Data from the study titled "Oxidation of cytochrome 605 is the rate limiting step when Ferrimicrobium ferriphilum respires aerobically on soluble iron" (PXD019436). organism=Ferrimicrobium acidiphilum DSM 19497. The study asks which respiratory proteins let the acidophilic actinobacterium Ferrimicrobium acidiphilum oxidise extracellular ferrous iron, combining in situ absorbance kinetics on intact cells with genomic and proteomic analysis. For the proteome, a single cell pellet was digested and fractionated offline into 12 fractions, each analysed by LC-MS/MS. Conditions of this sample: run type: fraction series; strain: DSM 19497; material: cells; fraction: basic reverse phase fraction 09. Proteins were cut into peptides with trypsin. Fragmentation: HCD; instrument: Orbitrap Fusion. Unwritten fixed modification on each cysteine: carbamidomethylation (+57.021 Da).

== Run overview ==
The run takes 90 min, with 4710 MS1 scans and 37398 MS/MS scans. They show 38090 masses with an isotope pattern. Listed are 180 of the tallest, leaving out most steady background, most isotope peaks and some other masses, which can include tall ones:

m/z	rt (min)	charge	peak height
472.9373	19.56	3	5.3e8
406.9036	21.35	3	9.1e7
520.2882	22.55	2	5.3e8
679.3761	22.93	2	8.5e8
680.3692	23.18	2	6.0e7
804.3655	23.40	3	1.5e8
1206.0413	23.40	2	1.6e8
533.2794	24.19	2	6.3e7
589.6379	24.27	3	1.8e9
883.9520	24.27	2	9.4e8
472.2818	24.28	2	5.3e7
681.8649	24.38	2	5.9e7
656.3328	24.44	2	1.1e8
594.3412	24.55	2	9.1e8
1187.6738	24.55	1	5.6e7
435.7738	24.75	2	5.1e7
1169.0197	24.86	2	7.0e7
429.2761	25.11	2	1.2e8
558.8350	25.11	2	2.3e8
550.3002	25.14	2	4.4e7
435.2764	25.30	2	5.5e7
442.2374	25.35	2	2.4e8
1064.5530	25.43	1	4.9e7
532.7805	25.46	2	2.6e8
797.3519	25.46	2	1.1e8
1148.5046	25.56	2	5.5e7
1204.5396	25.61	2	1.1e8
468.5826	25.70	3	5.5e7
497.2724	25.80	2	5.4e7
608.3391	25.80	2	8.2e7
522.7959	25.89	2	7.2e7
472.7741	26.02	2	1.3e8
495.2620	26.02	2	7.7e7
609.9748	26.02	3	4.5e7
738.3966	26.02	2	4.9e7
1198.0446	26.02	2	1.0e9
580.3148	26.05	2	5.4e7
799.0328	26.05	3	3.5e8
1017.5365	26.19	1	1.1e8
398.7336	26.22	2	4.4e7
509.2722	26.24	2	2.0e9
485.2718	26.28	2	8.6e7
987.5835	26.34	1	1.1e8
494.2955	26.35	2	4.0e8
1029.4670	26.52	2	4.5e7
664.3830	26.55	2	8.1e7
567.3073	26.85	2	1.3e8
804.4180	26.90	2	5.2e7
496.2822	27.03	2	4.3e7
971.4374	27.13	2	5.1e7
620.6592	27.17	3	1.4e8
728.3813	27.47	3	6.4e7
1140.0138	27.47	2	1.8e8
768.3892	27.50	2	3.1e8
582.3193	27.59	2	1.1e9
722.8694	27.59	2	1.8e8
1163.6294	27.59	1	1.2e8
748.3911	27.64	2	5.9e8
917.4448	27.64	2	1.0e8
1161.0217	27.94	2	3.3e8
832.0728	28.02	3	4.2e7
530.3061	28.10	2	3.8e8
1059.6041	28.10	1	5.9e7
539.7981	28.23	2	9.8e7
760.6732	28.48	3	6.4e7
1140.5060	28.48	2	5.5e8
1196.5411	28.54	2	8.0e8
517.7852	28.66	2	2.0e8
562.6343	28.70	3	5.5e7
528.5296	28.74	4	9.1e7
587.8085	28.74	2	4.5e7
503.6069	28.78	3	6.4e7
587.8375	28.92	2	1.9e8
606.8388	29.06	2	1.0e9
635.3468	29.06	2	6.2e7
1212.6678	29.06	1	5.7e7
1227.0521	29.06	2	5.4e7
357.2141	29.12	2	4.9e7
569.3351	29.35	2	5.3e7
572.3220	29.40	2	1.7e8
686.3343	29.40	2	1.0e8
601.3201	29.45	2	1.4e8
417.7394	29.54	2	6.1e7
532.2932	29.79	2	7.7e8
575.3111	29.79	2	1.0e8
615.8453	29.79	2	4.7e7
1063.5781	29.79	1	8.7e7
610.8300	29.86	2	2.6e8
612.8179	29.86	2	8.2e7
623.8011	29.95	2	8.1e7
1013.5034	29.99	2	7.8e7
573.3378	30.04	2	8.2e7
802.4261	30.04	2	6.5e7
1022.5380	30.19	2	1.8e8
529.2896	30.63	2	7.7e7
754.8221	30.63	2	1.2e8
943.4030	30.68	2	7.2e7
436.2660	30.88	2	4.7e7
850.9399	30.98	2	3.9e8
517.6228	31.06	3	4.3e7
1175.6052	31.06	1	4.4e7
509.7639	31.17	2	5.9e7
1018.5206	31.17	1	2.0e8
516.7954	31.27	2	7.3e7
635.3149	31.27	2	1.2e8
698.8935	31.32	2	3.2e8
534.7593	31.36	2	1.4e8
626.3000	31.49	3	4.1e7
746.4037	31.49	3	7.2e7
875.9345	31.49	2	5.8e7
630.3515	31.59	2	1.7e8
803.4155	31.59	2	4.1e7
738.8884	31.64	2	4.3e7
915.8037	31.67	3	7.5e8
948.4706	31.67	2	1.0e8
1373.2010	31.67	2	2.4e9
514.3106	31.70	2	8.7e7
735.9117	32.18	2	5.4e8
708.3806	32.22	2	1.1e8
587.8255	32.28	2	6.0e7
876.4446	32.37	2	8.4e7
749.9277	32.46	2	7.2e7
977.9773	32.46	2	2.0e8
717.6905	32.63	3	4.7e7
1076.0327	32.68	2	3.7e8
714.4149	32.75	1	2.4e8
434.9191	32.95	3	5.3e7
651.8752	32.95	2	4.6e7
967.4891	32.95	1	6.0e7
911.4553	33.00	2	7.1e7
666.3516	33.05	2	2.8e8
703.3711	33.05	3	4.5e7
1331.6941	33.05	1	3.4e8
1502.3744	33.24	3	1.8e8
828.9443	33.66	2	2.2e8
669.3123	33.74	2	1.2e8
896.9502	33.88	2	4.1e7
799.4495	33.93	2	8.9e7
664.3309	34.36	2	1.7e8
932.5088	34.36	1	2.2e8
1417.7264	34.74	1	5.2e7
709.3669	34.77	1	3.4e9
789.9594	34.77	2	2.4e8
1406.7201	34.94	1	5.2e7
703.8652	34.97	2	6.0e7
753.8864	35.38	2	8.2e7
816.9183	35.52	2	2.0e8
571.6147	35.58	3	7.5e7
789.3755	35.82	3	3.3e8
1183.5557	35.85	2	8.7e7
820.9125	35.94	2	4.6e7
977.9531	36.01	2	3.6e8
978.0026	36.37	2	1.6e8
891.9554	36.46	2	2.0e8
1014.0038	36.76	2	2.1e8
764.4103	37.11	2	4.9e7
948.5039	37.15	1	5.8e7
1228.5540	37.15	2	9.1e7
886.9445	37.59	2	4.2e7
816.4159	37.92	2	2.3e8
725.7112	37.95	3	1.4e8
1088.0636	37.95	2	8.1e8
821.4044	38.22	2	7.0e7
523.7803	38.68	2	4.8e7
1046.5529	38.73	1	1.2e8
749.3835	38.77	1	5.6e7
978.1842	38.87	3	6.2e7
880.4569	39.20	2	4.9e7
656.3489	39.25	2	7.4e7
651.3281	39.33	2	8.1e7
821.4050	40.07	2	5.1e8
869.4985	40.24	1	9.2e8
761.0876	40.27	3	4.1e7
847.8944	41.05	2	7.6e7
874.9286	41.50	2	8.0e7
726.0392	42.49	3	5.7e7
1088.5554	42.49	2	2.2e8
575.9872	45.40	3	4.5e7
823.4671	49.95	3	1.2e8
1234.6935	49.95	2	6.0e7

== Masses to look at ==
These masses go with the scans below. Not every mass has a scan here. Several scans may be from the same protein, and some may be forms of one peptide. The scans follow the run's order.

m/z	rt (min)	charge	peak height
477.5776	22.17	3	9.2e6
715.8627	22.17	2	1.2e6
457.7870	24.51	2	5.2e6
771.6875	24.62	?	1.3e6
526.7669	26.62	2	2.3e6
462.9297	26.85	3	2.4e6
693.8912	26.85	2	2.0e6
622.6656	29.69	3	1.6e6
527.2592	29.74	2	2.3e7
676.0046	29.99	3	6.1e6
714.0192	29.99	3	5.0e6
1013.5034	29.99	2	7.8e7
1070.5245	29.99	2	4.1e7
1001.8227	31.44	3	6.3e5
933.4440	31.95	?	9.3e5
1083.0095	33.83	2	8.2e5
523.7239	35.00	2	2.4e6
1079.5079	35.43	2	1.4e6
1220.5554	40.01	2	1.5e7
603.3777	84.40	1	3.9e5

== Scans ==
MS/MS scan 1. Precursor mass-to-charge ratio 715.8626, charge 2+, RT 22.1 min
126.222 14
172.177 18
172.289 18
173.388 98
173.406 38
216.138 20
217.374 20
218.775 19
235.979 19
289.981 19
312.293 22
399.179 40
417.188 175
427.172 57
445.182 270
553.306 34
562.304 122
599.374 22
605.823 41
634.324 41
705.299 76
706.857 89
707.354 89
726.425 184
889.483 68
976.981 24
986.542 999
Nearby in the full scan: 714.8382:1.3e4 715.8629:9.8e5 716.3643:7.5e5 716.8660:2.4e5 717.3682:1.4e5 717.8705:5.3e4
Sequence: YGSHPYPVIANGR (0.99)
Source protein: Uncharacterized protein (FEAC_18960, A0A0D8FVY4)
Marked peaks:
726.425  y7
889.483  y8
986.542  y9
562.304  y10++
605.823  y11++
634.324  y12++
445.182  b4
705.299  b6
427.172  b4-H2O
417.188  a4
706.857  precursor-H2O++
707.354  precursor-NH3++

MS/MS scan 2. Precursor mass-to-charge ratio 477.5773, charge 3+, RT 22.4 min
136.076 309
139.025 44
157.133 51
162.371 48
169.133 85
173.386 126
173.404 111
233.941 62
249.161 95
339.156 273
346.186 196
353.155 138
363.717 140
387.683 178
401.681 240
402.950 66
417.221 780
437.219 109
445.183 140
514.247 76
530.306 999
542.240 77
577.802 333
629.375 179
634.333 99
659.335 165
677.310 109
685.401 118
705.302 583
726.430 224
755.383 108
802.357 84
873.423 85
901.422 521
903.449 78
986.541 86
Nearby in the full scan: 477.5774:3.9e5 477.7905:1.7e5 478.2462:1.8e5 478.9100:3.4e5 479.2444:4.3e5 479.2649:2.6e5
The same neutral mass as scan 1, at another charge and at about the same time. Recurring here: that scan's b4, b6, y7, y9 and y12++.
Sequence: YGSHPYPVIANGR (0.99)
Source protein: Uncharacterized protein (FEAC_18960, A0A0D8FVY4)
Marked peaks:
346.186  y3
417.221  y4
530.306  y5
629.375  y6
726.430  y7
363.717  y7++
986.541  y9
634.333  y12++
445.183  b4
542.240  b5
705.302  b6
353.155  b6++
802.357  b7
401.681  b7++
901.422  b8
677.310  a6
136.076  imm. Y

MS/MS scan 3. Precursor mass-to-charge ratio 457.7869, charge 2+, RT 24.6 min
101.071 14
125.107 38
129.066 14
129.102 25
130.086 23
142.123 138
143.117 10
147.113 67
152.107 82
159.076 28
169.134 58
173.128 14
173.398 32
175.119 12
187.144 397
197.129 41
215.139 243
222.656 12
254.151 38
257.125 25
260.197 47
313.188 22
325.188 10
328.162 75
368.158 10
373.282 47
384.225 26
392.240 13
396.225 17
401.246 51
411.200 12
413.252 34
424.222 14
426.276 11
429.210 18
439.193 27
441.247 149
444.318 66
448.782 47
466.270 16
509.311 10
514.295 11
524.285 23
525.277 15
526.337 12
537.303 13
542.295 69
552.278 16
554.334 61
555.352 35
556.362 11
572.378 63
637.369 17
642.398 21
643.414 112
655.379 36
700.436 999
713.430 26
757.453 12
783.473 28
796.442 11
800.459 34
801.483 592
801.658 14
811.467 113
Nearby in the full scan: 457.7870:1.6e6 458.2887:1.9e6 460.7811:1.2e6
Sequence: LTGAQALIK (0.99)
Source protein: Acetolactate synthase (ilvB1, A0A0D8FW45)
Marked peaks:
147.113  y1
260.197  y2
373.282  y3
444.318  y4
572.378  y5
643.414  y6
700.436  y7
801.483  y8
401.246  y8++
215.139  b2
542.295  b6
655.379  b7
129.102  y1-H2O
130.086  y1-NH3
555.352  y5-NH3
783.473  y8-H2O
392.240  y8-H2O++
197.129  b2-H2O
254.151  b3-H2O
325.188  b4-H2O
524.285  b6-H2O
637.369  b7-H2O
187.144  a2
448.782  precursor-H2O++
129.066  internal GA
159.076  internal TG
257.125  internal GAQ
313.188  internal QAL
328.162  internal GAQA
384.225  internal AQAL
101.071  imm. Q

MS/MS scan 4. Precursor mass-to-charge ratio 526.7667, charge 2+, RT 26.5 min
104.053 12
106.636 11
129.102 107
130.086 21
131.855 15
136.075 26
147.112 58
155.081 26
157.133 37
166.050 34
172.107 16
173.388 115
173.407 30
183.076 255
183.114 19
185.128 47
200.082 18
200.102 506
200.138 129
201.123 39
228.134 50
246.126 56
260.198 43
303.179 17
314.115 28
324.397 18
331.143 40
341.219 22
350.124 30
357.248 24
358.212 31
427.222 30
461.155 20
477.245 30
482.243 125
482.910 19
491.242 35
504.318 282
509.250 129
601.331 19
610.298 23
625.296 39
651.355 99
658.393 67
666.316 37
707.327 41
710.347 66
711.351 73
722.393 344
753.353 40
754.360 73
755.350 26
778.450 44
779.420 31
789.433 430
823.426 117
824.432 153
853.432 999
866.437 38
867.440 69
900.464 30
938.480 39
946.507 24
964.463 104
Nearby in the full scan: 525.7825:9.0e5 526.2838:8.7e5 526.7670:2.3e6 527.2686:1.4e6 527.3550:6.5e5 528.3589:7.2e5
Sequence: AQMAM[+15.9949]PFLK (0.99)
Source protein: Uncharacterized protein (FEAC_18960, A0A0D8FVY4)
Marked peaks:
147.112  y1
260.198  y2
504.318  y4
651.355  y5
722.393  y6
853.432  y7
427.222  y7++
491.242  y8++
200.102  b2
331.143  b3
129.102  y1-H2O
130.086  y1-NH3
658.393  y6-CH4SO
789.433  y7-CH4SO
964.463  y8-NH3
183.076  b2-NH3
314.115  b3-NH3
172.107  a2
358.212  internal PFL
104.053  imm. M

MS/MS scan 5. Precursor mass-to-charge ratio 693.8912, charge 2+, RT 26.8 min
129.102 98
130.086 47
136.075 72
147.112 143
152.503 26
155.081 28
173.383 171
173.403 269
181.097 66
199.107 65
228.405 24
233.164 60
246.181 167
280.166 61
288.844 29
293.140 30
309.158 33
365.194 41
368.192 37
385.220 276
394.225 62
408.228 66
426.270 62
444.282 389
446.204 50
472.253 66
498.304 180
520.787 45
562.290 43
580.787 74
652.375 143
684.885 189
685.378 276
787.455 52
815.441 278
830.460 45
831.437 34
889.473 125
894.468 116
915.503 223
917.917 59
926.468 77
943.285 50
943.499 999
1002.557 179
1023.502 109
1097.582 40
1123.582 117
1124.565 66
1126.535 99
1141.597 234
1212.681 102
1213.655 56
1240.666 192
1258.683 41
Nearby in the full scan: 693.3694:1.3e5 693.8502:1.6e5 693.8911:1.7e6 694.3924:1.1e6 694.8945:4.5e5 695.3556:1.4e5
Sequence: RLDLPGYQPTVK (0.99)
Source protein: Acetolactate synthase (ilvB1, A0A0D8FW45)
Marked peaks:
147.112  y1
246.181  y2
444.282  y4
889.473  y8
1002.557  y9
385.220  b3
498.304  b4
652.375  b6
815.441  b7
408.228  b7++
943.499  b8
472.253  b8++
520.787  b9++
1141.597  b10
1240.666  b11
129.102  y1-H2O
130.086  y1-NH3
426.270  y4-H2O
1213.655  y11-NH3
368.192  b3-NH3
926.468  b8-NH3
1123.582  b10-H2O
1124.565  b10-NH3
915.503  a8
1212.681  a11
684.885  precursor-H2O++
685.378  precursor-NH3++
155.081  internal PG
181.097  internal PT-H2O
199.107  internal PT
446.204  internal PGYQ
136.075  imm. Y

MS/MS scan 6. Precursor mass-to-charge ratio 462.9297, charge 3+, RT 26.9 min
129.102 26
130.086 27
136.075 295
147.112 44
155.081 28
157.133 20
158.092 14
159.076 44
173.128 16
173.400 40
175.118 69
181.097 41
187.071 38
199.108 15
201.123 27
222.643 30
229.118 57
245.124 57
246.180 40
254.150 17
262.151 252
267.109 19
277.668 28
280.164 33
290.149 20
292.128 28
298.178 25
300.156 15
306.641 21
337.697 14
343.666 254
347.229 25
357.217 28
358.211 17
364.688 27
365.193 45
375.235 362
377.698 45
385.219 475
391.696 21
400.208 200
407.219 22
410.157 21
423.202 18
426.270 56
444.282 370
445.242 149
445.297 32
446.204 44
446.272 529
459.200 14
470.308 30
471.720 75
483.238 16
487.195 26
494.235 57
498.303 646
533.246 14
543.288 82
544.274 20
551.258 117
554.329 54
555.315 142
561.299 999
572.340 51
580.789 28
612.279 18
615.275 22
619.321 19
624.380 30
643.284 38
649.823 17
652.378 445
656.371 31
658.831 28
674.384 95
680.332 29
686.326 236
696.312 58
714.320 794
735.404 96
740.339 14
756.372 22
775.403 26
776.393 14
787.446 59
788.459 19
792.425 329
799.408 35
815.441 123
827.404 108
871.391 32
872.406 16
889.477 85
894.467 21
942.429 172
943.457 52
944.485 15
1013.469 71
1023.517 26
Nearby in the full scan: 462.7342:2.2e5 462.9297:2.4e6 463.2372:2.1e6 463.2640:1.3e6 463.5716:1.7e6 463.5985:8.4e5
The same neutral mass as scan 5, at another charge and at about the same time. Shared peaks include scan 5's b3, b4, b6, b7, y1, y2, y4 and y8.
Sequence: RLDLPGYQPTVK (0.99)
Source protein: Acetolactate synthase (ilvB1, A0A0D8FW45)
Marked peaks:
147.112  y1
246.180  y2
347.229  y3
444.282  y4
222.643  y4++
572.340  y5
735.404  y6
792.425  y7
889.477  y8
445.242  y8++
385.219  b3
498.303  b4
298.178  b5++
652.378  b6
815.441  b7
129.102  y1-H2O
130.086  y1-NH3
426.270  y4-H2O
554.329  y5-H2O
555.315  y5-NH3
277.668  y5-H2O++
775.403  y7-NH3
1023.517  b9-NH3
470.308  a4
624.380  a6
787.446  a7
446.204  internal PGYQ
136.075  imm. Y
Probably co-isolated: AGVHEGYLDALSR/3 at m/z 463.24, with y1 175.118, y2 262.151, b4 365.193, y3 375.235, y4 446.272, b5 494.235, b6 551.258, y5 561.299, y6 674.384, b7 714.320, b8 827.404, y8 894.467, b9 942.429, b10 1013.469

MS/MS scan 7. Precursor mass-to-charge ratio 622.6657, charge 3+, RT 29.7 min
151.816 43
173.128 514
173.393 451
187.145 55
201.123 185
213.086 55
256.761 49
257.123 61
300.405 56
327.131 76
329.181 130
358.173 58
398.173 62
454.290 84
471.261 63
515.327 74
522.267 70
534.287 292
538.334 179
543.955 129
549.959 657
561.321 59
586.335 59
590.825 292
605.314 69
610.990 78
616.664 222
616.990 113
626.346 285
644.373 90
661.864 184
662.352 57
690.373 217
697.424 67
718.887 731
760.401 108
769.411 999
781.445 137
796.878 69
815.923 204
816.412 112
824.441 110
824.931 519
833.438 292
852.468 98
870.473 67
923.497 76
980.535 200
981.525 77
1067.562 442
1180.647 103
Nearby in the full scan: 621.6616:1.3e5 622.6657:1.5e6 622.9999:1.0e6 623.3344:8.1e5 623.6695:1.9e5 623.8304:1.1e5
Sequence: SLQTGGAAISGAAHELNIR (0.99)
Source protein: Carbon monoxide dehydrogenase large chain (cutL3, A0A0D8FVU5)
Marked peaks:
515.327  y4
644.373  y5
852.468  y7
923.497  y8
980.535  y9
1067.562  y10
534.287  y10++
1180.647  y11
590.825  y11++
626.346  y12++
661.864  y13++
690.373  y14++
718.887  y15++
769.411  y16++
833.438  y17++
201.123  b2
329.181  b3
760.401  y16-H2O++
824.441  y17-H2O++
824.931  y17-NH3++
173.128  a2
616.664  precursor-H2O+++
616.990  precursor-NH3+++
257.123  internal GGAA

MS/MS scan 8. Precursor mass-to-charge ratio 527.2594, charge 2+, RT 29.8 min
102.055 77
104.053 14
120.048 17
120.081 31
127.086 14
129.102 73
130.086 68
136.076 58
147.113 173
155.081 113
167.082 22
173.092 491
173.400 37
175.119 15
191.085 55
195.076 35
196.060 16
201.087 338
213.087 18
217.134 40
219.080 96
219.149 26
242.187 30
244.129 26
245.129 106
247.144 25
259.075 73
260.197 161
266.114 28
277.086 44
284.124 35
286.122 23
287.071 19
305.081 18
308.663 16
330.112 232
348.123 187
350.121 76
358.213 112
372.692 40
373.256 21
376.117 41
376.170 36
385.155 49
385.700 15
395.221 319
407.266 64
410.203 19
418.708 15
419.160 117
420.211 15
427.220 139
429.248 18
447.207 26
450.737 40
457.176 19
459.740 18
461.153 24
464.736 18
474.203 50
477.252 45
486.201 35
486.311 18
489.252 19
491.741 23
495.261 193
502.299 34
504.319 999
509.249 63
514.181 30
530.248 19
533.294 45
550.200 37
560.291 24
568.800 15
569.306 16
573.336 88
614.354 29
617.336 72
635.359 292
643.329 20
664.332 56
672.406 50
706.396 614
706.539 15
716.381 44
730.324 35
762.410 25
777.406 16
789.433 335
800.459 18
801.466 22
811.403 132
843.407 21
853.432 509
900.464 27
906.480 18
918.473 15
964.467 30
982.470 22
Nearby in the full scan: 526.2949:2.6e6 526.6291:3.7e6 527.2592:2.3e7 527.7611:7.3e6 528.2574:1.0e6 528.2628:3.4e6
Compared with scan 4, the neutral mass is about 0.99 Da heavier. Recurring here: that scan's y1, y2, y4, y7 and y7++. Shifted by that mass, divided by the ion's charge: scan 4's b2 to 201.087, y8++ to 491.741.
Sequence: AQ[+0.9840]M[+15.9949]AMPFLK (0.99)
Source protein: Uncharacterized protein (FEAC_18960, A0A0D8FVY4)
Marked peaks:
147.113  y1
260.197  y2
407.266  y3
504.319  y4
635.359  y5
706.396  y6
853.432  y7
427.220  y7++
982.470  y8
491.741  y8++
201.087  b2
348.123  b3
419.160  b4
550.200  b5
129.102  y1-H2O
130.086  y1-NH3
242.187  y2-H2O
486.311  y4-H2O
789.433  y7-CH4SO
395.221  y7-CH4SO++
418.708  y7-NH3++
918.473  y8-CH4SO
459.740  y8-CH4SO++
284.124  b3-CH4SO
330.112  b3-H2O
486.201  b5-CH4SO
730.324  b7-CH4SO
843.407  b8-CH4SO
173.092  a2
495.261  precursor-CH4SO++
191.085  internal M[+15.9949]A-CO
217.134  internal PF-CO
219.080  internal M[+15.9949]A
245.129  internal PF
277.086  internal Q[+0.9840]M[+15.9949]
350.121  internal M[+15.9949]AM
358.213  internal PFL
376.170  internal MPF
447.207  internal AMPF
489.252  internal MPFL
104.053  imm. M
120.081  imm. F

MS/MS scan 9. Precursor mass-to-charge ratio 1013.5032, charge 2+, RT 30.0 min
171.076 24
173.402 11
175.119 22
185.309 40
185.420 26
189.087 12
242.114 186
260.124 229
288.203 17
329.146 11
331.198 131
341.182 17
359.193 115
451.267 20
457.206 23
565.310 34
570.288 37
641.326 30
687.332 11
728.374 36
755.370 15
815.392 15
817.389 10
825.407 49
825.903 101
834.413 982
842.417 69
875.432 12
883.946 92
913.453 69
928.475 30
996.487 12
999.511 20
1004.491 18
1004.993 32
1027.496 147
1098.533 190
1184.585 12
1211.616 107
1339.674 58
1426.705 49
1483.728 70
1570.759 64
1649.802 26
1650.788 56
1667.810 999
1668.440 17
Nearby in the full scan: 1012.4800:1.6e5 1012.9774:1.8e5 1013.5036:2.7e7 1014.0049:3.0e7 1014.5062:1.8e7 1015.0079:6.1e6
Sequence: TSAVPSGSQLANANYNYIR (0.99)
Source protein: Uncharacterized protein (FEAC_18960, A0A0D8FVY4)
Marked peaks:
175.119  y1
288.203  y2
451.267  y3
565.310  y4
728.374  y5
842.417  y6
913.453  y7
1027.496  y8
1098.533  y9
1211.616  y10
1339.674  y11
1426.705  y12
1483.728  y13
1570.759  y14
1667.810  y15
834.413  y15++
883.946  y16++
189.087  b2
260.124  b3
359.193  b4
687.332  b8
815.392  b9
928.475  b10
999.511  b11
1184.585  b13
1649.802  y15-H2O
1650.788  y15-NH3
825.407  y15-H2O++
825.903  y15-NH3++
875.432  y16-NH3++
171.076  b2-H2O
242.114  b3-H2O
341.182  b4-H2O
331.198  a4
1004.491  precursor-H2O++
1004.993  precursor-NH3++
329.146  internal PSGS
457.206  internal PSGSQ
570.288  internal PSGSQL

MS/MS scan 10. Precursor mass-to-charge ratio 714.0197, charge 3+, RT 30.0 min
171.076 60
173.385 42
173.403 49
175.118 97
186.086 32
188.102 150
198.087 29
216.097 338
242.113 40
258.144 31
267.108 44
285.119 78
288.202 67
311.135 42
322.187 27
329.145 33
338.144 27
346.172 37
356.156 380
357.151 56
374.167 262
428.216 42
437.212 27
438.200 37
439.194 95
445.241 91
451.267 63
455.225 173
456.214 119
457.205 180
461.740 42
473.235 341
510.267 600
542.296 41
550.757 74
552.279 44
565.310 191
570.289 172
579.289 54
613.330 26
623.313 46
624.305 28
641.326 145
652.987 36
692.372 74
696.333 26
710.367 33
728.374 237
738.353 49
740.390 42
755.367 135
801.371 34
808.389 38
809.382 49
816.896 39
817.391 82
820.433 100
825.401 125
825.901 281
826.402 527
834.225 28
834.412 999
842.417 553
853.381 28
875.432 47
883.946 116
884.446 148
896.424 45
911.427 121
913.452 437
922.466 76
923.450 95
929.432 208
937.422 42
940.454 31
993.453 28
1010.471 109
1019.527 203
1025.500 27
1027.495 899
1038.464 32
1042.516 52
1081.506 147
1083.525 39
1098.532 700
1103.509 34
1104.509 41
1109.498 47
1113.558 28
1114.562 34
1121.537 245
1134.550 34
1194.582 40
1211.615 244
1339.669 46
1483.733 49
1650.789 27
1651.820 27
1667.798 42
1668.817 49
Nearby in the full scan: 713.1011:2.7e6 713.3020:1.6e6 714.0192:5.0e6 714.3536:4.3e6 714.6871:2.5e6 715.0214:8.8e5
Compared with scan 9, this peptide measures about 114.05 Da heavier. The two peak together, so the shorter may have broken off the longer in the ion source. Shared peaks include scan 9's y8, y9, y10, y11, y13, y15, y15++ and y16++. Moved by the same mass: scan 9's b3 to 374.167 (b4 here), b4 to 473.235 (b5 here), b8 to 801.371 (b9 here), b9 to 929.432 (b10 here), b10 to 1042.516 (b11 here).
Sequence: NTSAVPSGSQLANANYNYIR (0.99)
Source protein: Uncharacterized protein (FEAC_18960, A0A0D8FVY4)
Marked peaks:
175.118  y1
288.202  y2
451.267  y3
565.310  y4
728.374  y5
842.417  y6
913.452  y7
1027.495  y8
1098.532  y9
1211.615  y10
1339.669  y11
1483.733  y13
1667.798  y15
834.412  y15++
883.946  y16++
216.097  b2
374.167  b4
473.235  b5
570.289  b6
801.371  b9
929.432  b10
1042.516  b11
1113.558  b12
896.424  y7-NH3
1010.471  y8-NH3
1081.506  y9-NH3
1194.582  y10-NH3
1650.789  y15-NH3
825.901  y15-NH3++
875.432  y16-NH3++
198.087  b2-H2O
285.119  b3-H2O
356.156  b4-H2O
455.225  b5-H2O
456.214  b5-NH3
552.279  b6-H2O
696.333  b8-H2O
911.427  b10-H2O
1025.500  b11-NH3
188.102  a2
346.172  a4
445.241  a5
542.296  a6
186.086  internal AN
242.113  internal PSG
258.144  internal SAV
329.145  internal PSGS
457.205  internal PSGSQ
826.402  y15-NH3++ iso1
884.446  y16++ iso1
1114.562  b12 iso1

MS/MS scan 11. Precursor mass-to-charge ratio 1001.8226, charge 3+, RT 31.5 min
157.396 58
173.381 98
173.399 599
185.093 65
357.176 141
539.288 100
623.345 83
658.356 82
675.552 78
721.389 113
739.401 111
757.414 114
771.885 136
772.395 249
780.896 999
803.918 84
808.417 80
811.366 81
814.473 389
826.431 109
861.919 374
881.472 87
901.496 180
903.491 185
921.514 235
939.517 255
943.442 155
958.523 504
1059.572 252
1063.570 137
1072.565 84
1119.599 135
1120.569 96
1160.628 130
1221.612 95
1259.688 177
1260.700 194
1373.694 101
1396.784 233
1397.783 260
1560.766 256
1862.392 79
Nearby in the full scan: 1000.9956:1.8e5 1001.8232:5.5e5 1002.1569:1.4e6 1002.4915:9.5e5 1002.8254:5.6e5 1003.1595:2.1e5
Sequence: none found

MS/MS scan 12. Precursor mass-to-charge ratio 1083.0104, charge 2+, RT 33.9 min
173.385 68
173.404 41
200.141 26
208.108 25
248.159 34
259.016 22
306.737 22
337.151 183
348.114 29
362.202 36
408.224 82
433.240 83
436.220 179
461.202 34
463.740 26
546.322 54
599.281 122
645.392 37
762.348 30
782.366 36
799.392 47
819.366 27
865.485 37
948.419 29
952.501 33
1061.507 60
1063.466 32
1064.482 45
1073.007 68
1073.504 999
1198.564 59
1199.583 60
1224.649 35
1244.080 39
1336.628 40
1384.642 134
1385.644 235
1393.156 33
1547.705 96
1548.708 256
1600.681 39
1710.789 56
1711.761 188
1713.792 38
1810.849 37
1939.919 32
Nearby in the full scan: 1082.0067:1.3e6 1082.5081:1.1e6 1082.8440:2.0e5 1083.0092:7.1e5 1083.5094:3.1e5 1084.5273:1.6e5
Sequence: QPQVYYGEDMSGYVIANTK with an M+2 precursor (0.99)
Source protein: Uncharacterized protein (FEAC_18960, A0A0D8FVY4)
Marked peaks:
248.159  y2
362.202  y3
433.240  y4
546.322  y5
645.392  y6
865.485  y8
952.501  y9
1198.564  y11
1384.642  y13
1547.705  y14
1710.789  y15
208.108  b2-H2O
337.151  b3-NH3
436.220  b4-NH3
599.281  b5-NH3
762.348  b6-NH3
819.366  b7-NH3
948.419  b8-NH3
1600.681  b14-NH3
1073.007  precursor-H2O++
1073.504  precursor-NH3++
1385.644  y13 iso1
1548.708  y14 iso1

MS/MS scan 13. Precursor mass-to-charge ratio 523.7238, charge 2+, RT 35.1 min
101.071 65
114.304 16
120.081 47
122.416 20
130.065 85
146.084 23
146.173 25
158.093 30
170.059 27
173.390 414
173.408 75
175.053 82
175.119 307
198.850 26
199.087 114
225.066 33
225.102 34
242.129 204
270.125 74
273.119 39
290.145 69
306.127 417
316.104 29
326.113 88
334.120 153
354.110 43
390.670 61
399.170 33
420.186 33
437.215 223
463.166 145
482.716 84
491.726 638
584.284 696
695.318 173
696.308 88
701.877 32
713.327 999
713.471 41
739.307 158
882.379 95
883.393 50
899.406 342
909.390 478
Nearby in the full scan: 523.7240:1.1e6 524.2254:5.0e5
Sequence: M[+15.9949]WEFFDR (0.99)
Source protein: Large ribosomal subunit protein uL5 (rplE, A0A0D8FXN9)
Marked peaks:
175.119  y1
290.145  y2
437.215  y3
584.284  y4
713.327  y5
899.406  y6
334.120  b2
463.166  b3
158.093  y1-NH3
273.119  y2-NH3
420.186  y3-NH3
695.318  y5-H2O
696.308  y5-NH3
882.379  y6-NH3
270.125  b2-CH4SO
399.170  b3-CH4SO
306.127  a2
491.726  precursor-CH4SO++
120.081  imm. F

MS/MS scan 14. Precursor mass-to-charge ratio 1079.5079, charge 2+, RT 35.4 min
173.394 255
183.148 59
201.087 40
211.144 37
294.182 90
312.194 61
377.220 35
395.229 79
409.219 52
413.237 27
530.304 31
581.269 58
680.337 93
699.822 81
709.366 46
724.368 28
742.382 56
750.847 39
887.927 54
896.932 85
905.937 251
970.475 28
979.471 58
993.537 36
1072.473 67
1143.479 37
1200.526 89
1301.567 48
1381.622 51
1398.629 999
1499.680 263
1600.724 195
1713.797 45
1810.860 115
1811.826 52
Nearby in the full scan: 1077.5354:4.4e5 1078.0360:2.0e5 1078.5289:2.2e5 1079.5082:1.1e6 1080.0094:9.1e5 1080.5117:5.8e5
Sequence: EAFPLTTPTGANYDVGDYAR (0.99)
Source protein: Carbon monoxide dehydrogenase large chain (cutL3, A0A0D8FVU5)
Marked peaks:
409.219  y3
581.269  y5
680.337  y6
1072.473  y9
1200.526  y11
1301.567  y12
1398.629  y13
699.822  y13++
1499.680  y14
1600.724  y15
1713.797  y16
1810.860  y17
905.937  y17++
979.471  y18++
201.087  b2
896.932  y17-H2O++
970.475  y18-H2O++
742.382  b7-H2O
183.148  internal PL-CO
211.144  internal PL
294.182  internal PLT-H2O
312.194  internal PLT
413.237  internal PLTT

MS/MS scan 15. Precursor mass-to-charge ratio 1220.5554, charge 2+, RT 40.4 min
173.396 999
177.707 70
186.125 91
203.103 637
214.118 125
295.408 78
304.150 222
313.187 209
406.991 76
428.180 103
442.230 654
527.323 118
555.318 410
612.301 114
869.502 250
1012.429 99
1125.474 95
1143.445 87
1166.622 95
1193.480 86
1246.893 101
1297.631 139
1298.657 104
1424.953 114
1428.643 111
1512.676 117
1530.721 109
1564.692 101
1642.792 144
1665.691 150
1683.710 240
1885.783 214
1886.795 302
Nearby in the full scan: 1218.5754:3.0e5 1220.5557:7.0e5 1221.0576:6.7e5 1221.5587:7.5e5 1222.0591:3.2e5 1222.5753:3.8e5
Sequence: unassigned

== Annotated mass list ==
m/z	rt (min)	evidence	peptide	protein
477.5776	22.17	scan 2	YGSHPYPVIANGR	Uncharacterized protein (A0A0D8FVY4)
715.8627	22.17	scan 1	YGSHPYPVIANGR	Uncharacterized protein (A0A0D8FVY4)
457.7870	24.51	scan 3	LTGAQALIK	ilvB1
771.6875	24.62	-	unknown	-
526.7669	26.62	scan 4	AQMAM[+15.9949]PFLK	Uncharacterized protein (A0A0D8FVY4)
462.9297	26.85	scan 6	RLDLPGYQPTVK	ilvB1
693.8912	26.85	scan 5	RLDLPGYQPTVK	ilvB1
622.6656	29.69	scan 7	SLQTGGAAISGAAHELNIR	cutL3
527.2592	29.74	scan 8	AQ[+0.9840]M[+15.9949]AMPFLK	Uncharacterized protein (A0A0D8FVY4)
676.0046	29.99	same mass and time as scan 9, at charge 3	TSAVPSGSQLANANYNYIR	Uncharacterized protein (A0A0D8FVY4)
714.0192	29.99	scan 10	NTSAVPSGSQLANANYNYIR	Uncharacterized protein (A0A0D8FVY4)
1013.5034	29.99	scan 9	TSAVPSGSQLANANYNYIR	Uncharacterized protein (A0A0D8FVY4)
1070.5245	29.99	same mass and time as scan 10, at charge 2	NTSAVPSGSQLANANYNYIR	Uncharacterized protein (A0A0D8FVY4)
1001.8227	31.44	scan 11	unknown	-
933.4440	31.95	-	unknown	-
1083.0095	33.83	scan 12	QPQVYYGEDMSGYVIANTK with an M+2 precursor	Uncharacterized protein (A0A0D8FVY4)
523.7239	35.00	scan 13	M[+15.9949]WEFFDR	rplE
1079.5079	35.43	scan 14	EAFPLTTPTGANYDVGDYAR	cutL3
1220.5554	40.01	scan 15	unknown	-
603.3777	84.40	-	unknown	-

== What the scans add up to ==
- Scans 1, 2, 4, 8, 9, 10 and 12: 5 peptides of Uncharacterized protein (FEAC_18960, A0A0D8FVY4). These scans cover residues 470-488, 554-575 and 596-615 of its 954 residues.
- Scans 3, 5 and 6: 2 peptides of Acetolactate synthase (ilvB1, A0A0D8FW45). These scans cover residues 3-11 and 175-186 of its 568 residues.
- Scans 7 and 14: 2 peptides of Carbon monoxide dehydrogenase large chain (cutL3, A0A0D8FVU5). These scans cover residues 388-407 and 520-538 of its 749 residues.